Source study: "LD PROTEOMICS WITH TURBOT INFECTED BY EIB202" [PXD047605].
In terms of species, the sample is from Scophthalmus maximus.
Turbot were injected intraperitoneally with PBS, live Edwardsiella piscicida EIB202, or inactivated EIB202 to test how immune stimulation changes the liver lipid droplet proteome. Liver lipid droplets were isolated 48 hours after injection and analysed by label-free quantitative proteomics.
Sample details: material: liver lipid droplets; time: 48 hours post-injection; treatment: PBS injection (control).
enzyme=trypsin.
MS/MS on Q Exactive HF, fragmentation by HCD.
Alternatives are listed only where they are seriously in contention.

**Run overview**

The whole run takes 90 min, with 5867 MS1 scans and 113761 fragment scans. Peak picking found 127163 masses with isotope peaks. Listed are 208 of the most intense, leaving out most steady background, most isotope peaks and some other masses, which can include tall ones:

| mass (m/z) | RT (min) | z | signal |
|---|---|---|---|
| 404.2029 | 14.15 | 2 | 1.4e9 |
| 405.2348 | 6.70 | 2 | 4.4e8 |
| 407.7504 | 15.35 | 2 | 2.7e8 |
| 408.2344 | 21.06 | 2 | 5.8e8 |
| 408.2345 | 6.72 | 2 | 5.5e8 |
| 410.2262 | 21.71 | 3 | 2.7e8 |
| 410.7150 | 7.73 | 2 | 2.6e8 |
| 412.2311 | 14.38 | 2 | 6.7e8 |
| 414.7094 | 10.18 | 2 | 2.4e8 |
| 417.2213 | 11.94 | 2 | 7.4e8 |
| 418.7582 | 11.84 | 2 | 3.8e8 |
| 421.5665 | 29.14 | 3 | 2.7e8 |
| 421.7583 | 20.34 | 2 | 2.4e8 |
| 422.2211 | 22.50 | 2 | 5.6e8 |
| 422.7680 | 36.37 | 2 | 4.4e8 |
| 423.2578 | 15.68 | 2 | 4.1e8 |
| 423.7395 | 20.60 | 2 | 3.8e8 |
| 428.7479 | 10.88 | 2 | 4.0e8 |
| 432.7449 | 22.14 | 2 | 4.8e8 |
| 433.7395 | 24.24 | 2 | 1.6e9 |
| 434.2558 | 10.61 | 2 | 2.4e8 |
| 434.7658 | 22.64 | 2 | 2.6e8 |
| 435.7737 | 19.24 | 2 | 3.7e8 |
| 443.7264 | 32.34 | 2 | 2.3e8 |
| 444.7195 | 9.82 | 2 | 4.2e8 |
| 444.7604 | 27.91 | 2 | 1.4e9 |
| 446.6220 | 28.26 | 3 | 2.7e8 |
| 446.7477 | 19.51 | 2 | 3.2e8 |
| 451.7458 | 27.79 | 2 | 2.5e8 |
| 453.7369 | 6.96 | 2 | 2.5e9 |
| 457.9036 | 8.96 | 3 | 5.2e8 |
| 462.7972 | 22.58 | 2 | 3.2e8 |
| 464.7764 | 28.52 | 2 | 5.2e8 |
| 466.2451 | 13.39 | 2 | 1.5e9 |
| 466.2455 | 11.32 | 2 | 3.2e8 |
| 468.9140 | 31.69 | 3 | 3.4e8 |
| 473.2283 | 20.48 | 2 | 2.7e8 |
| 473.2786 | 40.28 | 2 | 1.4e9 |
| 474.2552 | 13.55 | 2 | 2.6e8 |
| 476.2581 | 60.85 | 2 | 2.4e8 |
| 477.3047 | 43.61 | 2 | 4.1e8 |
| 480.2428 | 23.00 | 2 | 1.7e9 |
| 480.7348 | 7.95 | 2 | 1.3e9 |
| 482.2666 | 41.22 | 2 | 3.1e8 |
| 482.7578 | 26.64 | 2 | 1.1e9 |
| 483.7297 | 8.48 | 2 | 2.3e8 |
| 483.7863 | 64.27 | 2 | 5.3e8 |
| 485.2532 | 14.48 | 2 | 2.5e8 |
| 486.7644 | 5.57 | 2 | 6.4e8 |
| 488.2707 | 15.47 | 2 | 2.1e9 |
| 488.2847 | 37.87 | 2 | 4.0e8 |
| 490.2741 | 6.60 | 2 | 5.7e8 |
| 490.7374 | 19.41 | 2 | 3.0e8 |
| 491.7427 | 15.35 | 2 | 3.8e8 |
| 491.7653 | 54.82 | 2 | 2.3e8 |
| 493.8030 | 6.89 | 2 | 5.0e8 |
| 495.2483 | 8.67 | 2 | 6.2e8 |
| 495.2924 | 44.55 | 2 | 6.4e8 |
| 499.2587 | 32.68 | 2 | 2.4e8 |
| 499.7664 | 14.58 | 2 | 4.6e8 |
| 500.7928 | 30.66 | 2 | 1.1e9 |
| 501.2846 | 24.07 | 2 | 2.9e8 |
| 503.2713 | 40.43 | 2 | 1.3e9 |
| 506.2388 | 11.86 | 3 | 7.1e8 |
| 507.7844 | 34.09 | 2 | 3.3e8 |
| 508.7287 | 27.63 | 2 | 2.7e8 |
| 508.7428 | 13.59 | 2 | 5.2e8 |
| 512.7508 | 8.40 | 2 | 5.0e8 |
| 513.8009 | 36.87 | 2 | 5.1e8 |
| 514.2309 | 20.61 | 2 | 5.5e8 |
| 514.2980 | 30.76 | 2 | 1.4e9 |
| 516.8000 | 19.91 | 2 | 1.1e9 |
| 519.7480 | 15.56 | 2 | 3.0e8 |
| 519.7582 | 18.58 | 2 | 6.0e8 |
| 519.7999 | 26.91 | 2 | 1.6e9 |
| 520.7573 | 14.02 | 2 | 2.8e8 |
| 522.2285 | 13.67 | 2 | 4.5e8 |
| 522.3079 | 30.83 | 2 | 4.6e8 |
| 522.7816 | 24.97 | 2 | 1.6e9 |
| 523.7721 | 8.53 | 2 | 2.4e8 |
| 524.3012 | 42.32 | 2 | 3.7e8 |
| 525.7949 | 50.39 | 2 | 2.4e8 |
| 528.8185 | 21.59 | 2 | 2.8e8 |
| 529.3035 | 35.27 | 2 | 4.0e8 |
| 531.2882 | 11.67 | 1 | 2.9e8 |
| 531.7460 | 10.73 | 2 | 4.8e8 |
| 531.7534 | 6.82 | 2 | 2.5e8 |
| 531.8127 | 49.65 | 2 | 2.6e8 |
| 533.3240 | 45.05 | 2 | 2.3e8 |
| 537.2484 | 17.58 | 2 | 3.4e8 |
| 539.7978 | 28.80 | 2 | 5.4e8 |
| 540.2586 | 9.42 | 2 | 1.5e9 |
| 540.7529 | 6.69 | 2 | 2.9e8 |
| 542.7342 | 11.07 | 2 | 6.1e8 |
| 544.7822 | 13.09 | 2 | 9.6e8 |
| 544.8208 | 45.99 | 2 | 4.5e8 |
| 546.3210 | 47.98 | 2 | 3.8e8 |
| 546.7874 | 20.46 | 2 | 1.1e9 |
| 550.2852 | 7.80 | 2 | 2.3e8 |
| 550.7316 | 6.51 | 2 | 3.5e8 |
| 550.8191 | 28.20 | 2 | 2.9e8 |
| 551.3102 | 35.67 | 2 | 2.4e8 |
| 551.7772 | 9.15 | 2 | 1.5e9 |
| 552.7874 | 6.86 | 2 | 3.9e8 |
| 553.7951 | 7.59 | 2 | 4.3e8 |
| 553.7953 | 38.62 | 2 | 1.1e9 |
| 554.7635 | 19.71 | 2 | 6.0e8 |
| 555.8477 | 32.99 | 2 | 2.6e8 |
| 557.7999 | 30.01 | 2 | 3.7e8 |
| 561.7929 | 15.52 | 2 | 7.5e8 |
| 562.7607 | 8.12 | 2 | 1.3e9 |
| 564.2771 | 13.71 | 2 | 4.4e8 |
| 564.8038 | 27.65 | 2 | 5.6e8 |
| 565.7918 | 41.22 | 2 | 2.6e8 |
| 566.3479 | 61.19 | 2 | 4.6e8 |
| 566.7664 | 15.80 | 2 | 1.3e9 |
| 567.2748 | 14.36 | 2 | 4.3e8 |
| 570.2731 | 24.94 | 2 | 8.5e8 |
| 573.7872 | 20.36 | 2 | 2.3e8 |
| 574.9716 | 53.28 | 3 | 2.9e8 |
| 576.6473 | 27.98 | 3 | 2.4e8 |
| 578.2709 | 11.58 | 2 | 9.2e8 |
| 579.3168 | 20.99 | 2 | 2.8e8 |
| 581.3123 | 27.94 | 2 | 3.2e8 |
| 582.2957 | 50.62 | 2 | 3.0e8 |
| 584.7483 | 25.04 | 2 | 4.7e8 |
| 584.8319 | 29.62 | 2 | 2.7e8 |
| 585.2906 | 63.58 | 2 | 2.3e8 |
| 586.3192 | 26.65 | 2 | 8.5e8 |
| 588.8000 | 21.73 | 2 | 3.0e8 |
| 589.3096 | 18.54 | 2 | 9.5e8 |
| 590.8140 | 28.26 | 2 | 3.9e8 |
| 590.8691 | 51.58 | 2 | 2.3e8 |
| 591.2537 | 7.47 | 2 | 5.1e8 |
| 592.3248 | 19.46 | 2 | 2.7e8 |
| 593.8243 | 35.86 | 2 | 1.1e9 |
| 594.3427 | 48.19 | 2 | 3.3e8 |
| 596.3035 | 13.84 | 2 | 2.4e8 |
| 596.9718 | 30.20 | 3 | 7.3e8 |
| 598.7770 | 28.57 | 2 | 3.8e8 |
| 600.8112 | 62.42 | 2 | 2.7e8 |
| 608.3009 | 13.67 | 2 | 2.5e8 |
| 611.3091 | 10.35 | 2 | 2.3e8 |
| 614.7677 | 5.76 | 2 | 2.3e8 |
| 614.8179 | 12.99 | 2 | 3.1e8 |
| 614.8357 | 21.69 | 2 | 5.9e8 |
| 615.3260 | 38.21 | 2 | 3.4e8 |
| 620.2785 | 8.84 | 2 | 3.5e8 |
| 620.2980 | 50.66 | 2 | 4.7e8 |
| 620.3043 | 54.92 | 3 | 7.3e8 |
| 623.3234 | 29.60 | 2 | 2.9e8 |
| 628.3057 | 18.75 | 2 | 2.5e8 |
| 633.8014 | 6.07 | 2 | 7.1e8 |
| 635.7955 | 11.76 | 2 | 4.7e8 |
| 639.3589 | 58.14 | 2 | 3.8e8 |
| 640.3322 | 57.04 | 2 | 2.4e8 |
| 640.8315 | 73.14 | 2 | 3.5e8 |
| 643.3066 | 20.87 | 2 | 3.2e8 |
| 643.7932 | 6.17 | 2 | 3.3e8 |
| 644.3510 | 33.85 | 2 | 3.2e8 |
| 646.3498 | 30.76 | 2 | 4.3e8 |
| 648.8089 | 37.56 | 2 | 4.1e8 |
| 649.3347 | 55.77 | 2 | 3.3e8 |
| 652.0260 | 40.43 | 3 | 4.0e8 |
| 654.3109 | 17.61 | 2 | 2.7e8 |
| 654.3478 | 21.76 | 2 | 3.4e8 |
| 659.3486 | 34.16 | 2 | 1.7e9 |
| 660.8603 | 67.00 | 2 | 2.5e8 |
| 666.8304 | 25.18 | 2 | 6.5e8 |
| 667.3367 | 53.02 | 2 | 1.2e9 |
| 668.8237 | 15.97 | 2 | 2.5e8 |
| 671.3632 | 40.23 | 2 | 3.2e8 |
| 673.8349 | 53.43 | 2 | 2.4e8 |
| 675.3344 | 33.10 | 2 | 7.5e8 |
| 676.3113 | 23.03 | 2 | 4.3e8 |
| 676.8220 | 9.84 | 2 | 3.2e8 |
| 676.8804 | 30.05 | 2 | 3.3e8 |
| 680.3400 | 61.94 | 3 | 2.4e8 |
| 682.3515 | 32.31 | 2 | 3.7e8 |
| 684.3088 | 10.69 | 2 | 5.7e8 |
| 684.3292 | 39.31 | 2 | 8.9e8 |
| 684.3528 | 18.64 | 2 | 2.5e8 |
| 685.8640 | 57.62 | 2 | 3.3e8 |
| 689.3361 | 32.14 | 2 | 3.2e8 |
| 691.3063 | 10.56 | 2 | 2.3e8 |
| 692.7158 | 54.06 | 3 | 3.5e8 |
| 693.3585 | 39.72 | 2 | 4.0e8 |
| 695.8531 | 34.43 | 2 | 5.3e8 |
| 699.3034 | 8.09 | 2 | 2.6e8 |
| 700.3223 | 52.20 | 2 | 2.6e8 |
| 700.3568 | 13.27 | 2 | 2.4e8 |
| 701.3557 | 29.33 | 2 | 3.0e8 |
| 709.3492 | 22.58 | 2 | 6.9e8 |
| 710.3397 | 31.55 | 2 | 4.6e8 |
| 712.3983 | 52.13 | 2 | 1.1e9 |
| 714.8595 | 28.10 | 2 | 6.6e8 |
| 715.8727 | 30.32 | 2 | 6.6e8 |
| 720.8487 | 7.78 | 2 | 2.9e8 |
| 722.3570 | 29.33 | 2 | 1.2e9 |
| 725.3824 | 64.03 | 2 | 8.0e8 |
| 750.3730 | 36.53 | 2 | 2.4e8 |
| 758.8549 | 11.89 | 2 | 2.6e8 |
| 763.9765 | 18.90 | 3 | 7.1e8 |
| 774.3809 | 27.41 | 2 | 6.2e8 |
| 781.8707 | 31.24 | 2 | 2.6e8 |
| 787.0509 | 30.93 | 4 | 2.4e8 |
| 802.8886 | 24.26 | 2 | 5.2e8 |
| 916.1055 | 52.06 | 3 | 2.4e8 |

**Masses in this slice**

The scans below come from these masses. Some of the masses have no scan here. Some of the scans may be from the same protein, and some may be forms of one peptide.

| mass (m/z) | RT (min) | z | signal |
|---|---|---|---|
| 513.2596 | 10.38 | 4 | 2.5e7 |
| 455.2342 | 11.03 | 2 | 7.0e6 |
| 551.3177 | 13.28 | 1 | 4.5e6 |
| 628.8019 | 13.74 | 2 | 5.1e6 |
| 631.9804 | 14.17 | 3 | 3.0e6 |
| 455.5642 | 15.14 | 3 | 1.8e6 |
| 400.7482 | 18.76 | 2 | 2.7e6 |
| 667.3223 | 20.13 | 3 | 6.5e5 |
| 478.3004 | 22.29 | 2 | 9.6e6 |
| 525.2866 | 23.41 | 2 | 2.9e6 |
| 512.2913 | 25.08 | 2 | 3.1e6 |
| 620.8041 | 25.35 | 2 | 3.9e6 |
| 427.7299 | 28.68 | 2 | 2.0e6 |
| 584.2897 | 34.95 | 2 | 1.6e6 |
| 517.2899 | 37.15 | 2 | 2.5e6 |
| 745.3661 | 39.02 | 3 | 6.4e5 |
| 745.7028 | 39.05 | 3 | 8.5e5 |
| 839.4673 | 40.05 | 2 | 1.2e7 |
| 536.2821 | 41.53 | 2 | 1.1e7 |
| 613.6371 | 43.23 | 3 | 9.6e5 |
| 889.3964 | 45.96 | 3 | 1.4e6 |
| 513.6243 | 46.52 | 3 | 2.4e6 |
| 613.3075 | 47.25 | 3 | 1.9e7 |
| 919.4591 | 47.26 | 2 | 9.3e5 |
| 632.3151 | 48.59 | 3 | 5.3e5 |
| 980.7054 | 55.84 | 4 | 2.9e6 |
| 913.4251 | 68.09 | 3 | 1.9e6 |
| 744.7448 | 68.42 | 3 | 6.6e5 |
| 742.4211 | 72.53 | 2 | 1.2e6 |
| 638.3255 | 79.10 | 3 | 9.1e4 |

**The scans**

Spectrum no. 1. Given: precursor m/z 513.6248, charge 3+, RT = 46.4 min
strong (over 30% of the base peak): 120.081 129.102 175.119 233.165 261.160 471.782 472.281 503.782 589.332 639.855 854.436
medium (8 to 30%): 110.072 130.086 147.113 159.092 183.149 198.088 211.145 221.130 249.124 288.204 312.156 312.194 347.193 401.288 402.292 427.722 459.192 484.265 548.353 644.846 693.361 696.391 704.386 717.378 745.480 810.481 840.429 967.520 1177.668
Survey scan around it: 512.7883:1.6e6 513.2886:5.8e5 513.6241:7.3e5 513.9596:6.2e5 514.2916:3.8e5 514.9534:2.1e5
Ions assigned: 110.072 -> imm H | 120.081 -> imm F | 129.102 -> y1-H2O | 130.086 -> y1-NH3 | 147.113 -> y1 | 183.149 -> int(PL-CO) | 211.145 -> int(PL) | 221.130 -> int(FT-CO) | 233.165 -> a2 | 249.124 -> int(FT) | 261.160 -> b2 | 312.194 -> int(TPL) | 347.193 -> y3 | 427.722 -> y7++ | 484.265 -> y8++ | 589.332 -> y10++ | 639.855 -> y11++ | 704.386 -> y12-H2O++ | 717.378 -> y6 | 854.436 -> y7 | 967.520 -> y8 | 1177.668 -> y10
Assignment: IFTPLLHQIEAEK
ID confidence: very strong, 99%
Protein: Glucose-6-phosphate 1-dehydrogenase (LOC118316555, A0A8D3BLL7)

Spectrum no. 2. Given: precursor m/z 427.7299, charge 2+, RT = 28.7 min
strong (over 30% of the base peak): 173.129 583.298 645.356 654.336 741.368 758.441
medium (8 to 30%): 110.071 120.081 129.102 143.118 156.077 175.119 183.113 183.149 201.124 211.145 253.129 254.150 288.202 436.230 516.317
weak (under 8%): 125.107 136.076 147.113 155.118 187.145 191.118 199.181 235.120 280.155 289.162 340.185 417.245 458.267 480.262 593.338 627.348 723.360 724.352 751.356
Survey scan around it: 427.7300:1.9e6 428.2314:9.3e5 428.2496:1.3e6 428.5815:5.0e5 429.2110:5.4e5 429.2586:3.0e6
Ions assigned: 120.081 -> imm F | 173.129 -> a2 | 175.119 -> y1 | 183.113 -> b2-H2O | 201.124 -> b2 | 254.150 -> b3-H2O | 289.162 -> y2 | 436.230 -> y3 | 583.298 -> y4 | 654.336 -> y5 | 723.360 -> y6-H2O | 741.368 -> y6
Assignment: LSAFFNR
ID confidence: very strong, 98%
Protein: a variant or close relative of Glucose-6-phosphate 1-dehydrogenase (LOC118316555, A0A8D3BLL7)

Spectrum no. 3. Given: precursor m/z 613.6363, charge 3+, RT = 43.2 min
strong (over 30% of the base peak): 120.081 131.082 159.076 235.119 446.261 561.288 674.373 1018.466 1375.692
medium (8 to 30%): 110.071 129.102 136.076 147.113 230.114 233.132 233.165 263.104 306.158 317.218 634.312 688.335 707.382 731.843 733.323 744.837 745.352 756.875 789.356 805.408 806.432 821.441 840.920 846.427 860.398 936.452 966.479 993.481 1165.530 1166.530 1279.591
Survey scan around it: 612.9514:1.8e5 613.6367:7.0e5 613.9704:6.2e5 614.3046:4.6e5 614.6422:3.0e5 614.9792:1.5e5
Ions assigned: 110.071 -> imm H | 120.081 -> imm F | 129.102 -> y1-H2O | 131.082 -> a2 | 147.113 -> y1 | 159.076 -> b2 | 230.114 -> b3 | 235.119 -> int(PH) | 263.104 -> int(DF) | 306.158 -> int(APH) | 317.218 -> y3 | 446.261 -> y4 | 561.288 -> b6 | 674.373 -> y6 | 688.335 -> y13++ | 733.323 -> b8 | 756.875 -> y14++ | 805.408 -> y15++ | 821.441 -> y7 | 840.920 -> y16++ | 846.427 -> b9 | 936.452 -> y8 | 993.481 -> y9 | 1018.466 -> b11 | 1165.530 -> b12 | 1166.530 -> b12 M+1 | 1375.692 -> y13
Assignment: SAAPHPGDIGDFIN[+0.9840]EGLK
ID confidence: very strong, 99%
Protein: Cadherin 2 (CDH2, A0A8D3CK19)

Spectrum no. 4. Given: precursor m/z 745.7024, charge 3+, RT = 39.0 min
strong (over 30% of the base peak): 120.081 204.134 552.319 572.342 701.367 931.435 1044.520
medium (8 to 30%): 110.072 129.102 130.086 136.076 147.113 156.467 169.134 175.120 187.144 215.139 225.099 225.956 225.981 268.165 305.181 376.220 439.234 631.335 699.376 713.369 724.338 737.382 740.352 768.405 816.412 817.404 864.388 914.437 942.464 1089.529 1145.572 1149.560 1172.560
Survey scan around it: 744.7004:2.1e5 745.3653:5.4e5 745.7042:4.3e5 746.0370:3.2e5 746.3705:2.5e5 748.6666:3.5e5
Ions assigned: 110.072 -> imm H | 120.081 -> imm F | 129.102 -> y1-H2O | 130.086 -> y1-NH3 | 147.113 -> y1 | 187.144 -> int(TL-CO) | 204.134 -> y2 | 215.139 -> int(TL) | 225.099 -> b2 | 268.165 -> int(PVA) | 305.181 -> y3 | 376.220 -> y4 | 439.234 -> b4 | 552.319 -> b5 | 572.342 -> y6 | 699.376 -> b6 | 768.405 -> b7-H2O | 816.412 -> y8 | 931.435 -> y9 | 942.464 -> b9-H2O | 1044.520 -> y10 | 1089.529 -> b10 | 1145.572 -> y11 | 1172.560 -> b11-H2O
Assignment: SHTLIFSSSETLDDEPVATGK via the M+1 peak
ID confidence: very strong, 99%
Protein: Putative neurabin-1-like (SMAX5B_018578, A0A2U9CAS6)

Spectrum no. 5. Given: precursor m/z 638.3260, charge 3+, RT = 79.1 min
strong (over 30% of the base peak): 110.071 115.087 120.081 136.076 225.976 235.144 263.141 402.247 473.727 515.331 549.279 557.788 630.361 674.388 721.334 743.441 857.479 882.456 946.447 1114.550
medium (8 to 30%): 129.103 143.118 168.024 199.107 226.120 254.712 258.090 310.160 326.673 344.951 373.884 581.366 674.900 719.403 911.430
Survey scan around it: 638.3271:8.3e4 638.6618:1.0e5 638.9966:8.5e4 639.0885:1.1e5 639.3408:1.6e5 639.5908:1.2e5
Ions assigned: 120.081 -> imm F | 136.076 -> imm Y | 235.144 -> a2 | 258.090 -> int(PC[+57.0215]) | 263.141 -> b2 | 402.247 -> y3 | 515.331 -> y4 | 549.279 -> y9-NH3++ | 557.788 -> y9++ | 630.361 -> y5 | 743.441 -> y6 | 857.479 -> y7 | 1114.550 -> y9
Assignment: YVFFLEPC[+57.0215]NLDLINR
ID confidence: very strong, 99%
Protein: Choline transporter-like protein (LOC118312884, A0A6A4T016)

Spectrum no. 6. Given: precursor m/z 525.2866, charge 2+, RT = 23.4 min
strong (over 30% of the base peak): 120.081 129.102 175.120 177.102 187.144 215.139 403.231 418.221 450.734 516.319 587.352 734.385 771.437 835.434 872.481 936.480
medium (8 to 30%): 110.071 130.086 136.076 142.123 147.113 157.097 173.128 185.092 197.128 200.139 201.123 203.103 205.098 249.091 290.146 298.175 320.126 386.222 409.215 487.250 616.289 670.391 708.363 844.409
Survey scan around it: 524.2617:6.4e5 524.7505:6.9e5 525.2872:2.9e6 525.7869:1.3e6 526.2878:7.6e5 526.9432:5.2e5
Ions assigned: 175.120 -> y1 | 185.092 -> int(TT-H2O) | 187.144 -> a2 | 197.128 -> b2-H2O | 203.103 -> int(TT) | 215.139 -> b2 | 249.091 -> int(TM[+15.9949]) | 290.146 -> y2 | 298.175 -> b3-H2O | 320.126 -> int(TM[+15.9949]A) | 386.222 -> y7-CH4SO++ | 403.231 -> y3 | 409.215 -> y7-H2O++ | 418.221 -> y7++ | 516.319 -> y4 | 587.352 -> y5 | 670.391 -> y6-CH4SO | 734.385 -> y6 | 771.437 -> y7-CH4SO | 835.434 -> y7 | 872.481 -> y8-CH4SO | 936.480 -> y8
Assignment: ITTM[+15.9949]AILDR
ID confidence: very strong, 98%
Protein: Cadherin 2 (CDH2, A0A8D3CK19)

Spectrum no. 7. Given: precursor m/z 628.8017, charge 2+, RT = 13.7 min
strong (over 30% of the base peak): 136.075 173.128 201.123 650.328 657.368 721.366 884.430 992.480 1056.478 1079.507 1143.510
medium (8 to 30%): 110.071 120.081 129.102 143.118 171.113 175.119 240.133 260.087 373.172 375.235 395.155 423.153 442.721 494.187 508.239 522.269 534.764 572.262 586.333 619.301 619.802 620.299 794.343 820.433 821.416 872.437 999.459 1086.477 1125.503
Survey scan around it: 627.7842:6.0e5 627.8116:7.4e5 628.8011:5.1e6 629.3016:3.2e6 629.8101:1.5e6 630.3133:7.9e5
Ions assigned: 136.075 -> imm Y | 173.128 -> a2 | 175.119 -> y1 | 201.123 -> b2 | 240.133 -> b3-H2O | 260.087 -> int(SGD) | 373.172 -> b4 | 375.235 -> y3 | 423.153 -> int(SGDY) | 442.721 -> y7++ | 522.269 -> y4 | 572.262 -> y10++ | 586.333 -> y5-CH4SO | 619.802 -> p-H2O++ | 620.299 -> p-H2O++ M+1 | 650.328 -> y5 | 657.368 -> y6-CH4SO | 721.366 -> y6 | 820.433 -> y7-CH4SO | 884.430 -> y7 | 992.480 -> y9-CH4SO | 999.459 -> y8 | 1056.478 -> y9 | 1079.507 -> y10-CH4SO | 1125.503 -> y10-H2O | 1143.510 -> y10
Assignment: ISGDYAQM[+15.9949]SLR
ID confidence: very strong, 99%
Protein: Cadherin 2 (CDH2, A0A8D3CK19)

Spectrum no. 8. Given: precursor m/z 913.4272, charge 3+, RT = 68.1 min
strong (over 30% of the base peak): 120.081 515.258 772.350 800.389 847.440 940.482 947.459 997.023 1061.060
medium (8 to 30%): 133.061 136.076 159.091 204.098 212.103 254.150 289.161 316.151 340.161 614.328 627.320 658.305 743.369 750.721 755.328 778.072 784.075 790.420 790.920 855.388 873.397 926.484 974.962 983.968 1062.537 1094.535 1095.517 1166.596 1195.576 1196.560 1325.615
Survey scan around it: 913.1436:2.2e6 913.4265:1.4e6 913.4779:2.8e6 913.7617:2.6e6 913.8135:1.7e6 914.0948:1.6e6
Ions assigned: 120.081 -> imm F | 212.103 -> int(NP) | 289.161 -> y2 | 316.151 -> b3 | 515.258 -> y4 | 614.328 -> y5 | 658.305 -> b6 | 743.369 -> y6 | 755.328 -> b7-NH3 | 772.350 -> b7 | 800.389 -> y7 | 947.459 -> y8 | 974.962 -> y17-H2O++ | 983.968 -> y17++ | 1094.535 -> y9 | 1195.576 -> y10 | 1325.615 -> b12-H2O
Assignment: VTDINDNPPEFTAETFFGEVPENR
ID confidence: strong, 90%
Protein: Cadherin 2 (CDH2, A0A8D3CK19)

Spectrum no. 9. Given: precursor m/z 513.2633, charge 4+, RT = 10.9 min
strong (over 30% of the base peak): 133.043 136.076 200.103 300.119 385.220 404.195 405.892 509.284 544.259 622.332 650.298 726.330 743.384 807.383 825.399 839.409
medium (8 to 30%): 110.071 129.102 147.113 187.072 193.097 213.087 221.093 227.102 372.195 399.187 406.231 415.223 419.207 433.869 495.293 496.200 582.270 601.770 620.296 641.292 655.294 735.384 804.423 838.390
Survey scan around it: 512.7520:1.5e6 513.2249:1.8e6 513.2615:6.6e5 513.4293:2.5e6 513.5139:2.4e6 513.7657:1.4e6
Ions assigned: 110.071 -> imm H | 136.076 -> imm Y | 372.195 -> y6-CH4SO++ | 385.220 -> b3 | 404.195 -> y6++ | 415.223 -> b10+++ | 419.207 -> y3 | 509.284 -> b8++ | 582.270 -> y4 | 622.332 -> b10++ | 743.384 -> y6-CH4SO | 807.383 -> y6
Assignment: RLDERPLHPEPQYPM[+15.9949]R
ID confidence: strong, 90%
Protein: Cadherin 2 (CDH2, A0A8D3CK19)

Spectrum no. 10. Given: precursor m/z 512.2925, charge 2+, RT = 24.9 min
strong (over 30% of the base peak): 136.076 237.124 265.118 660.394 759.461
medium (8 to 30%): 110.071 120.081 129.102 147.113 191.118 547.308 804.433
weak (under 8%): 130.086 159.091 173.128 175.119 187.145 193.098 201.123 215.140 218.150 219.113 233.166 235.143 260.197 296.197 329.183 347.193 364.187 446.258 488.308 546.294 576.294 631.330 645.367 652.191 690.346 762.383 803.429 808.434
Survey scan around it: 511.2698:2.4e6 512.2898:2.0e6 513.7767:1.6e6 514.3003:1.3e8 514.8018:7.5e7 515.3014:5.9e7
Ions assigned: 129.102 -> y1-H2O | 130.086 -> y1-NH3 | 136.076 -> imm Y | 147.113 -> y1 | 187.145 -> int(LT-CO) | 201.123 -> y2-NH3 | 215.140 -> int(LT) | 218.150 -> y2 | 237.124 -> a2 | 265.118 -> b2 | 329.183 -> y3-H2O | 347.193 -> y3 | 364.187 -> b3 | 446.258 -> y4 | 547.308 -> y5 | 660.394 -> y6 | 759.461 -> y7
Assignment: TYVLTVEAK
ID confidence: very strong, 99%
Protein: Cadherin 2 (CDH2, A0A8D3CK19)

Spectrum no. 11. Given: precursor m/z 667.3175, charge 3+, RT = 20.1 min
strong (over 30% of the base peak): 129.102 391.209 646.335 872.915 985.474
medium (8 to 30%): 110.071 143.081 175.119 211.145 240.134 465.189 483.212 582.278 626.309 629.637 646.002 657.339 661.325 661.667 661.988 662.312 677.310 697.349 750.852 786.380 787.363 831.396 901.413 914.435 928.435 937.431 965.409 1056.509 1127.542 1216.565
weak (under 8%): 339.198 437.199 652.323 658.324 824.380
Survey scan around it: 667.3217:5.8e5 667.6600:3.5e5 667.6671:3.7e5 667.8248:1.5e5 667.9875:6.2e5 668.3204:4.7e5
Ions assigned: no ion series assigned
Assignment: no peptide assigned

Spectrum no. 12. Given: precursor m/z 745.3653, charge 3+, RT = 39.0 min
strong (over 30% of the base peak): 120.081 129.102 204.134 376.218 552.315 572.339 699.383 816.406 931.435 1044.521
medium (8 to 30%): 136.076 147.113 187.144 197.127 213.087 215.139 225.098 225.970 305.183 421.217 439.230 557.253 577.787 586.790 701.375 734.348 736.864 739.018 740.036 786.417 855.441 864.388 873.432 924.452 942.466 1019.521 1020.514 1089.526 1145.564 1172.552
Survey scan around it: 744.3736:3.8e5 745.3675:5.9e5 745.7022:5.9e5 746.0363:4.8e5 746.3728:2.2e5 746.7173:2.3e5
Ions assigned: 120.081 -> imm F | 129.102 -> y1-H2O | 147.113 -> y1 | 187.144 -> int(TL-CO) | 197.127 -> int(PV) | 204.134 -> y2 | 215.139 -> int(TL) | 225.098 -> b2 | 305.183 -> y3 | 376.218 -> y4 | 421.217 -> b4-H2O | 439.230 -> b4 | 552.315 -> b5 | 572.339 -> y6 | 586.790 -> b11-H2O++ | 699.383 -> b6 | 701.375 -> y7 | 786.417 -> b7 | 816.406 -> y8 | 855.441 -> b8-H2O | 931.435 -> y9 | 942.466 -> b9-H2O | 1044.521 -> y10 | 1089.526 -> b10 | 1145.564 -> y11 | 1172.552 -> b11-H2O
Assignment: SHTLIFSSSETLDDEPVATGK
ID confidence: very strong, 99%
Protein: Putative neurabin-1-like (SMAX5B_018578, A0A2U9CAS6)

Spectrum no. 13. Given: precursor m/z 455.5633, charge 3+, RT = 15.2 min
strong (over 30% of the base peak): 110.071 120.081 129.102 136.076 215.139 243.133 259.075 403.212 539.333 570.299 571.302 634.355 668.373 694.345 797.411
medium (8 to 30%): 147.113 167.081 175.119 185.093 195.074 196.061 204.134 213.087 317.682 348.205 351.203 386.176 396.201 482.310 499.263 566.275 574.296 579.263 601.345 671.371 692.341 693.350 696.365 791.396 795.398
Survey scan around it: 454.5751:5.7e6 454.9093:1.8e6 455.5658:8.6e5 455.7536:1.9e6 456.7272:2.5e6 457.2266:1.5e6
Ions assigned: 110.071 -> imm H | 136.076 -> imm Y | 175.119 -> y1 | 348.205 -> b3 | 396.201 -> y6++ | 403.212 -> y3 | 566.275 -> y4 | 574.296 -> b5 | 694.345 -> y5 | 791.396 -> y6
Assignment: PLHPEPQYPMR
ID confidence: very strong, 99%
Protein: Cadherin 2 (CDH2, A0A8D3CK19)

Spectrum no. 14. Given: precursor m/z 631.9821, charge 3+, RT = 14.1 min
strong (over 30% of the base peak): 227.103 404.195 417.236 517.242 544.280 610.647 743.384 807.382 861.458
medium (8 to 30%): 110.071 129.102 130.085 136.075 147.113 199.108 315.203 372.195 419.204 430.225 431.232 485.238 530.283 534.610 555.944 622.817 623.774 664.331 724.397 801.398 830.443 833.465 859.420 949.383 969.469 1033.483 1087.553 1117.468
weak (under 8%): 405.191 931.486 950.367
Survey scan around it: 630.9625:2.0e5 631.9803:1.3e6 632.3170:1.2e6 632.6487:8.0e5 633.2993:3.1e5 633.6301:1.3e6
Relative to scan 9, this peptide measures about 156.10 Da lighter. Shared peaks include that scan's y3, y6 and y6++. Moved by the same mass, divided by the ion's charge: that scan's b8++ to 431.232 (b7++ here), b10++ to 544.280 (b9++ here).
Ions assigned: 110.071 -> imm H | 136.075 -> imm Y | 199.108 -> int(PE-CO) | 227.103 -> int(PE) | 372.195 -> y6-CH4SO++ | 404.195 -> y6++ | 419.204 -> y3 | 431.232 -> b7++ | 517.242 -> y8++ | 544.280 -> b9++ | 555.944 -> y13+++ | 610.647 -> p-CH4SO+++ | 724.397 -> b6 | 743.384 -> y6-CH4SO | 807.382 -> y6 | 833.465 -> a7 | 861.458 -> b7 | 1033.483 -> y8 | 1087.553 -> b9
Assignment: LDERPLHPEPQYPM[+15.9949]R
ID confidence: strong, 90%
Protein: Cadherin 2 (CDH2, A0A8D3CK19)

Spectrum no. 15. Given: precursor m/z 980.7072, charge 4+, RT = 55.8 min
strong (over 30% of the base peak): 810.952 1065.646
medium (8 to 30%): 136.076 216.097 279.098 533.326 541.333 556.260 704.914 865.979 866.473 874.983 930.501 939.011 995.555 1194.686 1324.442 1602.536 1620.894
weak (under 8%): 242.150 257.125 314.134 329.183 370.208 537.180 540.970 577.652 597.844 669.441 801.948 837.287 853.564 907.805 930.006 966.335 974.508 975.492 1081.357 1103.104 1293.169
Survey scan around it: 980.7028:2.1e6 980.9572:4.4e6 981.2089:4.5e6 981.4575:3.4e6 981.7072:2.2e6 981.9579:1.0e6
Ions assigned: 136.076 -> imm Y | 216.097 -> int(SQ) | 242.150 -> int(QL) | 257.125 -> int(QQ) | 279.098 -> b2 | 314.134 -> int(PDT) | 329.183 -> int(LSQ) | 370.208 -> int(QLQ) | 533.326 -> y10++ | 537.180 -> b4 | 540.970 -> y15+++ | 556.260 -> int(PDTIE) | 597.844 -> y11++ | 669.441 -> y6 | 704.914 -> y13++ | 801.948 -> y15-H2O++ | 810.952 -> y15++ | 837.287 -> b8 | 853.564 -> y8 | 865.979 -> y16-H2O++ | 866.473 -> y16-NH3++ | 874.983 -> y16++ | 930.006 -> y17-H2O++ | 930.501 -> y17-NH3++ | 939.011 -> y17++ | 966.335 -> b9 | 995.555 -> y18++ | 1065.646 -> y10 | 1081.357 -> b10 | 1103.104 -> y20++ | 1194.686 -> y11 | 1324.442 -> b12 | 1602.536 -> b14 | 1620.894 -> y15
Assignment: YDEEGGGEEDQDYDLSQLQQPDTIEPDAIKPVGIR
ID confidence: very strong, 99%
Protein: Cadherin 2 (CDH2, A0A8D3CK19)

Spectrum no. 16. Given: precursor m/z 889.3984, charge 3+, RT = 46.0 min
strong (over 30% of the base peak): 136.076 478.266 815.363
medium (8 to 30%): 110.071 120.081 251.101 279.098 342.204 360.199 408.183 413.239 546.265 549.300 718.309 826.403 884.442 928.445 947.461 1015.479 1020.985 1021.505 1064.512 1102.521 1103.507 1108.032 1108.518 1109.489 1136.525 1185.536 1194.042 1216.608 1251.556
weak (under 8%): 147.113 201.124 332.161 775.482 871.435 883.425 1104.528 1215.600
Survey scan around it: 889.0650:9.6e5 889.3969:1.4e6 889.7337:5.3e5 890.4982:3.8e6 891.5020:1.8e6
Ions assigned: 110.071 -> imm H | 120.081 -> imm F | 136.076 -> imm Y | 201.124 -> int(LS) | 251.101 -> a2 | 279.098 -> b2 | 360.199 -> y3 | 408.183 -> y8++ | 546.265 -> y5 | 718.309 -> y7 | 815.363 -> y8 | 826.403 -> y16++ | 928.445 -> y9 | 947.461 -> y18++ | 1015.479 -> y10 | 1020.985 -> y19++ | 1064.512 -> y20++ | 1102.521 -> y11 | 1108.032 -> y21++ | 1136.525 -> y22++ | 1185.536 -> y23-NH3++ | 1194.042 -> y23++ | 1215.600 -> y12 | 1216.608 -> y12 M+1 | 1251.556 -> y24++
Assignment: YDDGSSFNQLDAHLSSLPGDADANR via the M+1 peak
ID confidence: very strong, 99%
Protein: Glucose-6-phosphate 1-dehydrogenase (LOC118316555, A0A8D3BLL7)

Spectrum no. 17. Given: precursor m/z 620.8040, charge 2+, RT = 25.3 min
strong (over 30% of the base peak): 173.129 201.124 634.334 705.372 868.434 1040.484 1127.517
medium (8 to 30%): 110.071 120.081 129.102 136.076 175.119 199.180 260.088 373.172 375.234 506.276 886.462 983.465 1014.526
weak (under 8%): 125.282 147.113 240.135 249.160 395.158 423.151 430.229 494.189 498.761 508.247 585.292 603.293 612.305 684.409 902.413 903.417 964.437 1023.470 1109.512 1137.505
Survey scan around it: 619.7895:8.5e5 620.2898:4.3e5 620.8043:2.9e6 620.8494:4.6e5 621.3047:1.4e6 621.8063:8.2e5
Relative to scan 7, this peptide measures about 16.00 Da lighter. Shared peaks include scan 7's b2, b4, y1 and y3. Moved by the same mass: that scan's y4 to 506.276, y5 to 634.334, y6 to 705.372, y7 to 868.434, y8 to 983.465.
Ions assigned: 136.076 -> imm Y | 173.129 -> a2 | 175.119 -> y1 | 201.124 -> b2 | 240.135 -> b3-H2O | 260.088 -> int(SGD) | 373.172 -> b4 | 375.234 -> y3 | 423.151 -> int(SGDY) | 506.276 -> y4 | 634.334 -> y5 | 705.372 -> y6 | 868.434 -> y7 | 983.465 -> y8 | 1040.484 -> y9 | 1109.512 -> y10-H2O | 1127.517 -> y10
Assignment: ISGDYAQMSLR
ID confidence: very strong, 99%
Protein: Cadherin 2 (CDH2, A0A8D3CK19)

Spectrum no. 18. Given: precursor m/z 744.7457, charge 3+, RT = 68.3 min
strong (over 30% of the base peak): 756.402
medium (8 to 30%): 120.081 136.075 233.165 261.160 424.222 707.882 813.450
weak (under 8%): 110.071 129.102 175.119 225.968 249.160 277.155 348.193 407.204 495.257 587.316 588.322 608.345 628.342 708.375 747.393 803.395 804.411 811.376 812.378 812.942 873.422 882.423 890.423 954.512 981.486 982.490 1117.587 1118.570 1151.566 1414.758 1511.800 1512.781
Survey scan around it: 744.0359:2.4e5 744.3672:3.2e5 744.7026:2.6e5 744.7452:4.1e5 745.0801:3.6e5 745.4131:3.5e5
Ions assigned: 110.071 -> imm H | 120.081 -> imm F | 136.075 -> imm Y | 175.119 -> y1 | 233.165 -> a2 | 249.160 -> int(YL-CO) | 261.160 -> b2 | 277.155 -> int(YL) | 348.193 -> int(YLA) | 424.222 -> b3 | 608.345 -> b5 | 707.882 -> y12++ | 747.393 -> y13-H2O++ | 756.402 -> y13++ | 812.942 -> y14++ | 813.450 -> b14-NH3++ | 954.512 -> y8 | 1117.587 -> y9 | 1414.758 -> y12 | 1511.800 -> y13
Assignment: LFYLALPPTVYHQVSTNIR
ID confidence: strong, 90%
Protein: Glucose-6-phosphate 1-dehydrogenase (LOC118316555, A0A8D3BLL7)

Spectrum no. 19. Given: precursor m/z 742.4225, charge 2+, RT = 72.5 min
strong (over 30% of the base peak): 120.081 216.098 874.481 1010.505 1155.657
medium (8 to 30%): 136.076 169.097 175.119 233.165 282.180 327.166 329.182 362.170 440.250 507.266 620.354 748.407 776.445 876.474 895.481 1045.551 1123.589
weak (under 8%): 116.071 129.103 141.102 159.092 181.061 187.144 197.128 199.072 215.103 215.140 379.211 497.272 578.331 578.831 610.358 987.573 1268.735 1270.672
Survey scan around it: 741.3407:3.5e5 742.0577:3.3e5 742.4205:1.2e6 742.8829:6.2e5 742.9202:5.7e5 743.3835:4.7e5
Ions assigned: 141.102 -> int(PA-CO) | 169.097 -> int(PA) | 175.119 -> y1 | 199.072 -> b2-NH3 | 216.098 -> b2 | 282.180 -> int(IPA) | 329.182 -> b3 | 497.272 -> b5 | 578.331 -> y11++ | 578.831 -> y11++ M+1 | 610.358 -> b6 | 874.481 -> y8 | 987.573 -> y9 | 1155.657 -> y11 | 1268.735 -> y12
Assignment: SQIPAIPILSSMAR
ID confidence: strong, 90%
Protein: Choline transporter-like protein (LOC118312884, A0A6A4T016)

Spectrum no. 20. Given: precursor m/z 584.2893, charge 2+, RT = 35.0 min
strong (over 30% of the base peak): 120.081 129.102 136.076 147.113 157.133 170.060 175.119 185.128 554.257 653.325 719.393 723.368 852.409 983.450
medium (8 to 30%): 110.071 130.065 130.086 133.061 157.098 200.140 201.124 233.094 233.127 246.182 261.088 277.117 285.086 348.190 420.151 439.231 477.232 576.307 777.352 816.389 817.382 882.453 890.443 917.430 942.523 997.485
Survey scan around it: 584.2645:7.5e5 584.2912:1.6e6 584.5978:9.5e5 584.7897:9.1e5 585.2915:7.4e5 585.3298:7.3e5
Ions assigned: 120.081 -> imm F | 129.102 -> y1-H2O | 130.086 -> y1-NH3 | 147.113 -> y1 | 157.133 -> a2 | 185.128 -> b2 | 233.094 -> int(ME-CO) | 261.088 -> int(ME) | 277.117 -> int(EF) | 348.190 -> y3 | 477.232 -> y4 | 723.368 -> y6 | 852.409 -> y7 | 983.450 -> y8
Assignment: ALMEFVENSK
ID confidence: very strong, 99%
Protein: Choline transporter-like protein (LOC118312884, A0A6A4T016)
Looks chimeric with: GVDC[+57.0215]PYAATYVDTYR, 3+, precursor 584.26. Ions: 157.098 -> b2 | 175.119 -> y1 | 439.231 -> y3 | 554.257 -> y4 | 653.325 -> y5 | 816.389 -> y6

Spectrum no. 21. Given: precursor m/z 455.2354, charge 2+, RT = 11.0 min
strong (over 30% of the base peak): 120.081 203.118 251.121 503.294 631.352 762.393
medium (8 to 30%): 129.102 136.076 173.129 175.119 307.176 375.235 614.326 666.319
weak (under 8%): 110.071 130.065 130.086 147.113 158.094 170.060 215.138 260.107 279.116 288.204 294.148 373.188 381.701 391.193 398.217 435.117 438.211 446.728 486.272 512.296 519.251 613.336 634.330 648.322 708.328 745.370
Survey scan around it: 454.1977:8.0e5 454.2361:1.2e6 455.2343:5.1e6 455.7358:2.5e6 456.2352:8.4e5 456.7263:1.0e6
Ions assigned: 120.081 -> imm F | 158.094 -> y1-NH3 | 175.119 -> y1 | 251.121 -> a2 | 260.107 -> int(MQ) | 279.116 -> b2 | 288.204 -> y2 | 307.176 -> y5-H2O++ | 373.188 -> y6-NH3++ | 375.235 -> y3 | 381.701 -> y6++ | 486.272 -> y4-NH3 | 503.294 -> y4 | 613.336 -> y5-H2O | 614.326 -> y5-NH3 | 631.352 -> y5 | 745.370 -> y6-NH3 | 762.393 -> y6
Assignment: FMQQSIR
ID confidence: very strong, 99%
Protein: Cadherin 2 (CDH2, A0A8D3CK19)

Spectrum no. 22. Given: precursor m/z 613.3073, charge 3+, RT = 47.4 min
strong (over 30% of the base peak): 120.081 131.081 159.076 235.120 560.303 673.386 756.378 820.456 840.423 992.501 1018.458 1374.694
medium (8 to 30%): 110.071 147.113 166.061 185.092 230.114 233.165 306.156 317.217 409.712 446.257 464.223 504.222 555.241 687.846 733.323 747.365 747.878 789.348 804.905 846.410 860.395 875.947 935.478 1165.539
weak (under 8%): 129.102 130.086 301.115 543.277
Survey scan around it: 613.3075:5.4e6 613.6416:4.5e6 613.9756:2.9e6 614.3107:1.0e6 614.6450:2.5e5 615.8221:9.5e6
Relative to scan 3, this peptide measures about 0.99 Da lighter. Shared peaks include that scan's b3, b8, b9, b11, b12, y1, y3 and y4. Moved by the same mass: that scan's y6 to 673.386, y7 to 820.456, y8 to 935.478, y9 to 992.501, y13 to 1374.694.
Ions assigned: 110.071 -> imm H | 120.081 -> imm F | 129.102 -> y1-H2O | 130.086 -> y1-NH3 | 131.081 -> a2 | 147.113 -> y1 | 159.076 -> b2 | 230.114 -> b3 | 235.120 -> int(PH) | 301.115 -> int(NEG) | 306.156 -> int(APH) | 317.217 -> y3 | 446.257 -> y4 | 464.223 -> b5 | 504.222 -> int(PHPGD) | 555.241 -> int(PGDIGD) | 560.303 -> y5 | 673.386 -> y6 | 687.846 -> y13++ | 733.323 -> b8 | 747.365 -> y14-H2O++ | 756.378 -> y14++ | 804.905 -> y15++ | 820.456 -> y7 | 840.423 -> y16++ | 846.410 -> b9 | 875.947 -> y17++ | 935.478 -> y8 | 992.501 -> y9 | 1018.458 -> b11 | 1165.539 -> b12 | 1374.694 -> y13
Assignment: SAAPHPGDIGDFINEGLK
ID confidence: very strong, 99%
Protein: Cadherin 2 (CDH2, A0A8D3CK19)

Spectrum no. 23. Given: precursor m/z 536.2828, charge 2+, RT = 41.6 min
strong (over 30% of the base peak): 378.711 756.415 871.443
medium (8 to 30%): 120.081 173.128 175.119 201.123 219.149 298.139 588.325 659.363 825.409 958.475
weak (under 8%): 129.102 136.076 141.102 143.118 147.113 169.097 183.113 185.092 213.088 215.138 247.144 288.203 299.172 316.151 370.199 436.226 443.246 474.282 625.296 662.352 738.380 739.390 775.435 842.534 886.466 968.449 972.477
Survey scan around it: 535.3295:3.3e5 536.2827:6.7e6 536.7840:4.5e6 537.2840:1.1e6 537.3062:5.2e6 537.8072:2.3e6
Ions assigned: 141.102 -> int(PA-CO) | 169.097 -> int(PA) | 173.128 -> a2 | 175.119 -> y1 | 183.113 -> b2-H2O | 185.092 -> int(DP-CO) | 201.123 -> b2 | 213.088 -> int(DP) | 288.203 -> y2 | 298.139 -> b3-H2O | 316.151 -> b3 | 370.199 -> y6-NH3++ | 378.711 -> y6++ | 436.226 -> y7++ | 474.282 -> y3 | 588.325 -> y4 | 659.363 -> y5 | 739.390 -> y6-NH3 | 756.415 -> y6 | 871.443 -> y7 | 958.475 -> y8
Assignment: LSDPANWLR
ID confidence: very strong, 99%
Protein: Cadherin 2 (CDH2, A0A8D3CK19)

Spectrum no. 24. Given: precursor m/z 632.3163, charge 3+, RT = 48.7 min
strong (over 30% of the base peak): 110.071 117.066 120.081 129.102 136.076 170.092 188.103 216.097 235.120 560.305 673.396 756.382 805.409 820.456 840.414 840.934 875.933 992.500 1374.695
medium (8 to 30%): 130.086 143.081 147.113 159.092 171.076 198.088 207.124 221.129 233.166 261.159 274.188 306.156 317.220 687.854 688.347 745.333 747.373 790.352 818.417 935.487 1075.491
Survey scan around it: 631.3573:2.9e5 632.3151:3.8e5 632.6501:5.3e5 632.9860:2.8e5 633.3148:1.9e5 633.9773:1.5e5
Against scan 22, the neutral mass is about 57.03 Da heavier. The peaks in common include scan 22's y7, y8, y9, y13, y13++, y14++, y16++ and y17++. Shifted by that mass: that scan's b2 to 216.097, b8 to 790.352, b11 to 1075.491.
Ions assigned: 110.071 -> imm H | 117.066 -> a1 | 120.081 -> imm F | 129.102 -> y1-H2O | 130.086 -> y1-NH3 | 143.081 -> int(AA) | 147.113 -> y1 | 188.103 -> a2 | 198.088 -> b2-H2O | 207.124 -> int(PH-CO) | 216.097 -> b2 | 233.166 -> int(FI-CO) | 235.120 -> int(PH) | 261.159 -> int(FI) | 306.156 -> int(APH) | 317.220 -> y3 | 560.305 -> y5 | 673.396 -> y6 | 687.854 -> y13++ | 747.373 -> y14-H2O++ | 756.382 -> y14++ | 790.352 -> b8 | 820.456 -> y7 | 840.414 -> y16++ | 875.933 -> y17++ | 935.487 -> y8 | 992.500 -> y9 | 1075.491 -> b11 | 1374.695 -> y13
Assignment: [+57.0215]-SAAPHPGDIGDFINEGLK
ID confidence: moderate, 75%
Protein: Cadherin 2 (CDH2, A0A8D3CK19), if the peptide is right

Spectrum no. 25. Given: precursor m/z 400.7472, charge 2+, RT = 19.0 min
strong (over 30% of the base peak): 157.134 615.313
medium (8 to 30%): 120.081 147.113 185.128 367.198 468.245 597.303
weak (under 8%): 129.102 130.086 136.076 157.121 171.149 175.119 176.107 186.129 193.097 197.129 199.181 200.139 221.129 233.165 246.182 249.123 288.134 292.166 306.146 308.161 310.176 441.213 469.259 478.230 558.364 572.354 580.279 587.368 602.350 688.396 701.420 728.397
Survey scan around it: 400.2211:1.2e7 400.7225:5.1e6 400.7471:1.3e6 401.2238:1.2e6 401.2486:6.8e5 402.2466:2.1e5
Ions assigned: 129.102 -> y1-H2O | 130.086 -> y1-NH3 | 147.113 -> y1 | 171.149 -> a2 | 602.350 -> y5 | 701.420 -> y6
Assignment: VVDILNK
ID confidence: weak, 55%
Runners-up: VVADGIVK, very weak, 10%
More than one peptide fits the precursor and some of the fragments.
Looks chimeric with: AIFTGYK, 2+, precursor 400.22. Ions: 185.128 -> b2 | 310.176 -> y2 | 367.198 -> y3 | 468.245 -> y4 | 615.313 -> y5 | 728.397 -> y6

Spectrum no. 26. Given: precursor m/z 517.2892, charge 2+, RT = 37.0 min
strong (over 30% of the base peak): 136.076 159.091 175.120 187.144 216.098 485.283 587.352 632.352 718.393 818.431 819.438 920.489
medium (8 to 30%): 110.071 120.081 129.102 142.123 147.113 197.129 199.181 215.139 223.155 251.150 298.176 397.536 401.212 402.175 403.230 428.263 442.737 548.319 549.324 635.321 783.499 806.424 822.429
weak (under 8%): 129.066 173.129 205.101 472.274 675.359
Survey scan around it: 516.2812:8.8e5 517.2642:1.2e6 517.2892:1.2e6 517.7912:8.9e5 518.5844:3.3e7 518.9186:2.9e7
Against scan 6, this peptide measures about 15.99 Da lighter. Recurring here: scan 6's b2, y1, y3 and y5. Shifted by that mass: that scan's y6 to 718.393, y7 to 819.438, y8 to 920.489.
Ions assigned: 175.120 -> y1 | 187.144 -> a2 | 197.129 -> b2-H2O | 215.139 -> b2 | 298.176 -> b3-H2O | 403.230 -> y3 | 587.352 -> y5 | 718.393 -> y6 | 819.438 -> y7 | 920.489 -> y8
Assignment: ITTMAILDR
ID confidence: very strong, 98%
Protein: Cadherin 2 (CDH2, A0A8D3CK19)
Looks chimeric with: TNWFGPVGR, 2+, precursor 517.26. Ions: 216.098 -> b2 | 402.175 -> b3 | 428.263 -> y4 | 485.283 -> y5 | 632.352 -> y6 | 818.431 -> y7

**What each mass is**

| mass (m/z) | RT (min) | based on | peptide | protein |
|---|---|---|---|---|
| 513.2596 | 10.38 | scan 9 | RLDERPLHPEPQYPM[+15.9949]R | CDH2 |
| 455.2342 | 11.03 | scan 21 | FMQQSIR | CDH2 |
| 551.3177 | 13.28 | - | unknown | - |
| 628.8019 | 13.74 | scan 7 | ISGDYAQM[+15.9949]SLR | CDH2 |
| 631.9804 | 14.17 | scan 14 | LDERPLHPEPQYPM[+15.9949]R | CDH2 |
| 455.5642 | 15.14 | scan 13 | PLHPEPQYPMR | CDH2 |
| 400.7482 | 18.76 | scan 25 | VVDILNK (uncertain) | - |
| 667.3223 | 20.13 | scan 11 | unknown | - |
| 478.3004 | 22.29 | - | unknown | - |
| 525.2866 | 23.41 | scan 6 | ITTM[+15.9949]AILDR | CDH2 |
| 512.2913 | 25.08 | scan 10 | TYVLTVEAK | CDH2 |
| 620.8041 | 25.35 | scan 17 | ISGDYAQMSLR | CDH2 |
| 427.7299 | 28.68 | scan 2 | LSAFFNR | a variant or close relative of Glucose-6-phosphate 1-dehydrogenase (A0A8D3BLL7) |
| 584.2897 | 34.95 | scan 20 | ALMEFVENSK | Choline transporter-like protein (A0A6A4T016) |
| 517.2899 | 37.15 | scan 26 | ITTMAILDR | CDH2 |
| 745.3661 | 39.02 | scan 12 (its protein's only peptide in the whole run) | SHTLIFSSSETLDDEPVATGK | Putative neurabin-1-like (A0A2U9CAS6) (rests on one peptide) |
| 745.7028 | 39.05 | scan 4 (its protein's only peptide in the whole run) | SHTLIFSSSETLDDEPVATGK via the M+1 peak | Putative neurabin-1-like (A0A2U9CAS6) (rests on one peptide) |
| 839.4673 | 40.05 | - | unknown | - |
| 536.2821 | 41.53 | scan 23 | LSDPANWLR | CDH2 |
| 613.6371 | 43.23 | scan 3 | SAAPHPGDIGDFIN[+0.9840]EGLK | CDH2 |
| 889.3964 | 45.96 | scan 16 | YDDGSSFNQLDAHLSSLPGDADANR via the M+1 peak | Glucose-6-phosphate 1-dehydrogenase (A0A8D3BLL7) |
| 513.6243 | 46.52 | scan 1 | IFTPLLHQIEAEK | Glucose-6-phosphate 1-dehydrogenase (A0A8D3BLL7) |
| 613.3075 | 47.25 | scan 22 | SAAPHPGDIGDFINEGLK | CDH2 |
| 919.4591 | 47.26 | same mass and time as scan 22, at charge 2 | SAAPHPGDIGDFINEGLK | CDH2 |
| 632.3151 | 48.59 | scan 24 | [+57.0215]-SAAPHPGDIGDFINEGLK (uncertain) | CDH2, if the peptide is right |
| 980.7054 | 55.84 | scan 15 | YDEEGGGEEDQDYDLSQLQQPDTIEPDAIKPVGIR | CDH2 |
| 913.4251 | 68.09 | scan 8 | VTDINDNPPEFTAETFFGEVPENR | CDH2 |
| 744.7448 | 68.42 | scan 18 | LFYLALPPTVYHQVSTNIR | Glucose-6-phosphate 1-dehydrogenase (A0A8D3BLL7) |
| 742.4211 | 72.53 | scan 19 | SQIPAIPILSSMAR | Choline transporter-like protein (A0A6A4T016) |
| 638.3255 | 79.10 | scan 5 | YVFFLEPC[+57.0215]NLDLINR | Choline transporter-like protein (A0A6A4T016) |

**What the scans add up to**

- Scans 1, 2, 16 and 18: 4 peptides of Glucose-6-phosphate 1-dehydrogenase (LOC118316555, A0A8D3BLL7) or of its close relatives.
- Scans 3, 6, 7, 8, 9, 10, 13, 14, 15, 17, 21, 22, 23 and 26: 11 peptides of Cadherin 2 (CDH2, A0A8D3CK19). These scans cover residues 424-447, 509-517, 579-585, 589-597, 605-613, 709-719 and 825-893 of its 958 residues. Scan 24 may belong here too.
- Scans 5, 19 and 20: 3 peptides of Choline transporter-like protein (LOC118312884, A0A6A4T016). These scans cover residues 86-100, 418-431 and 618-627 of its 652 residues.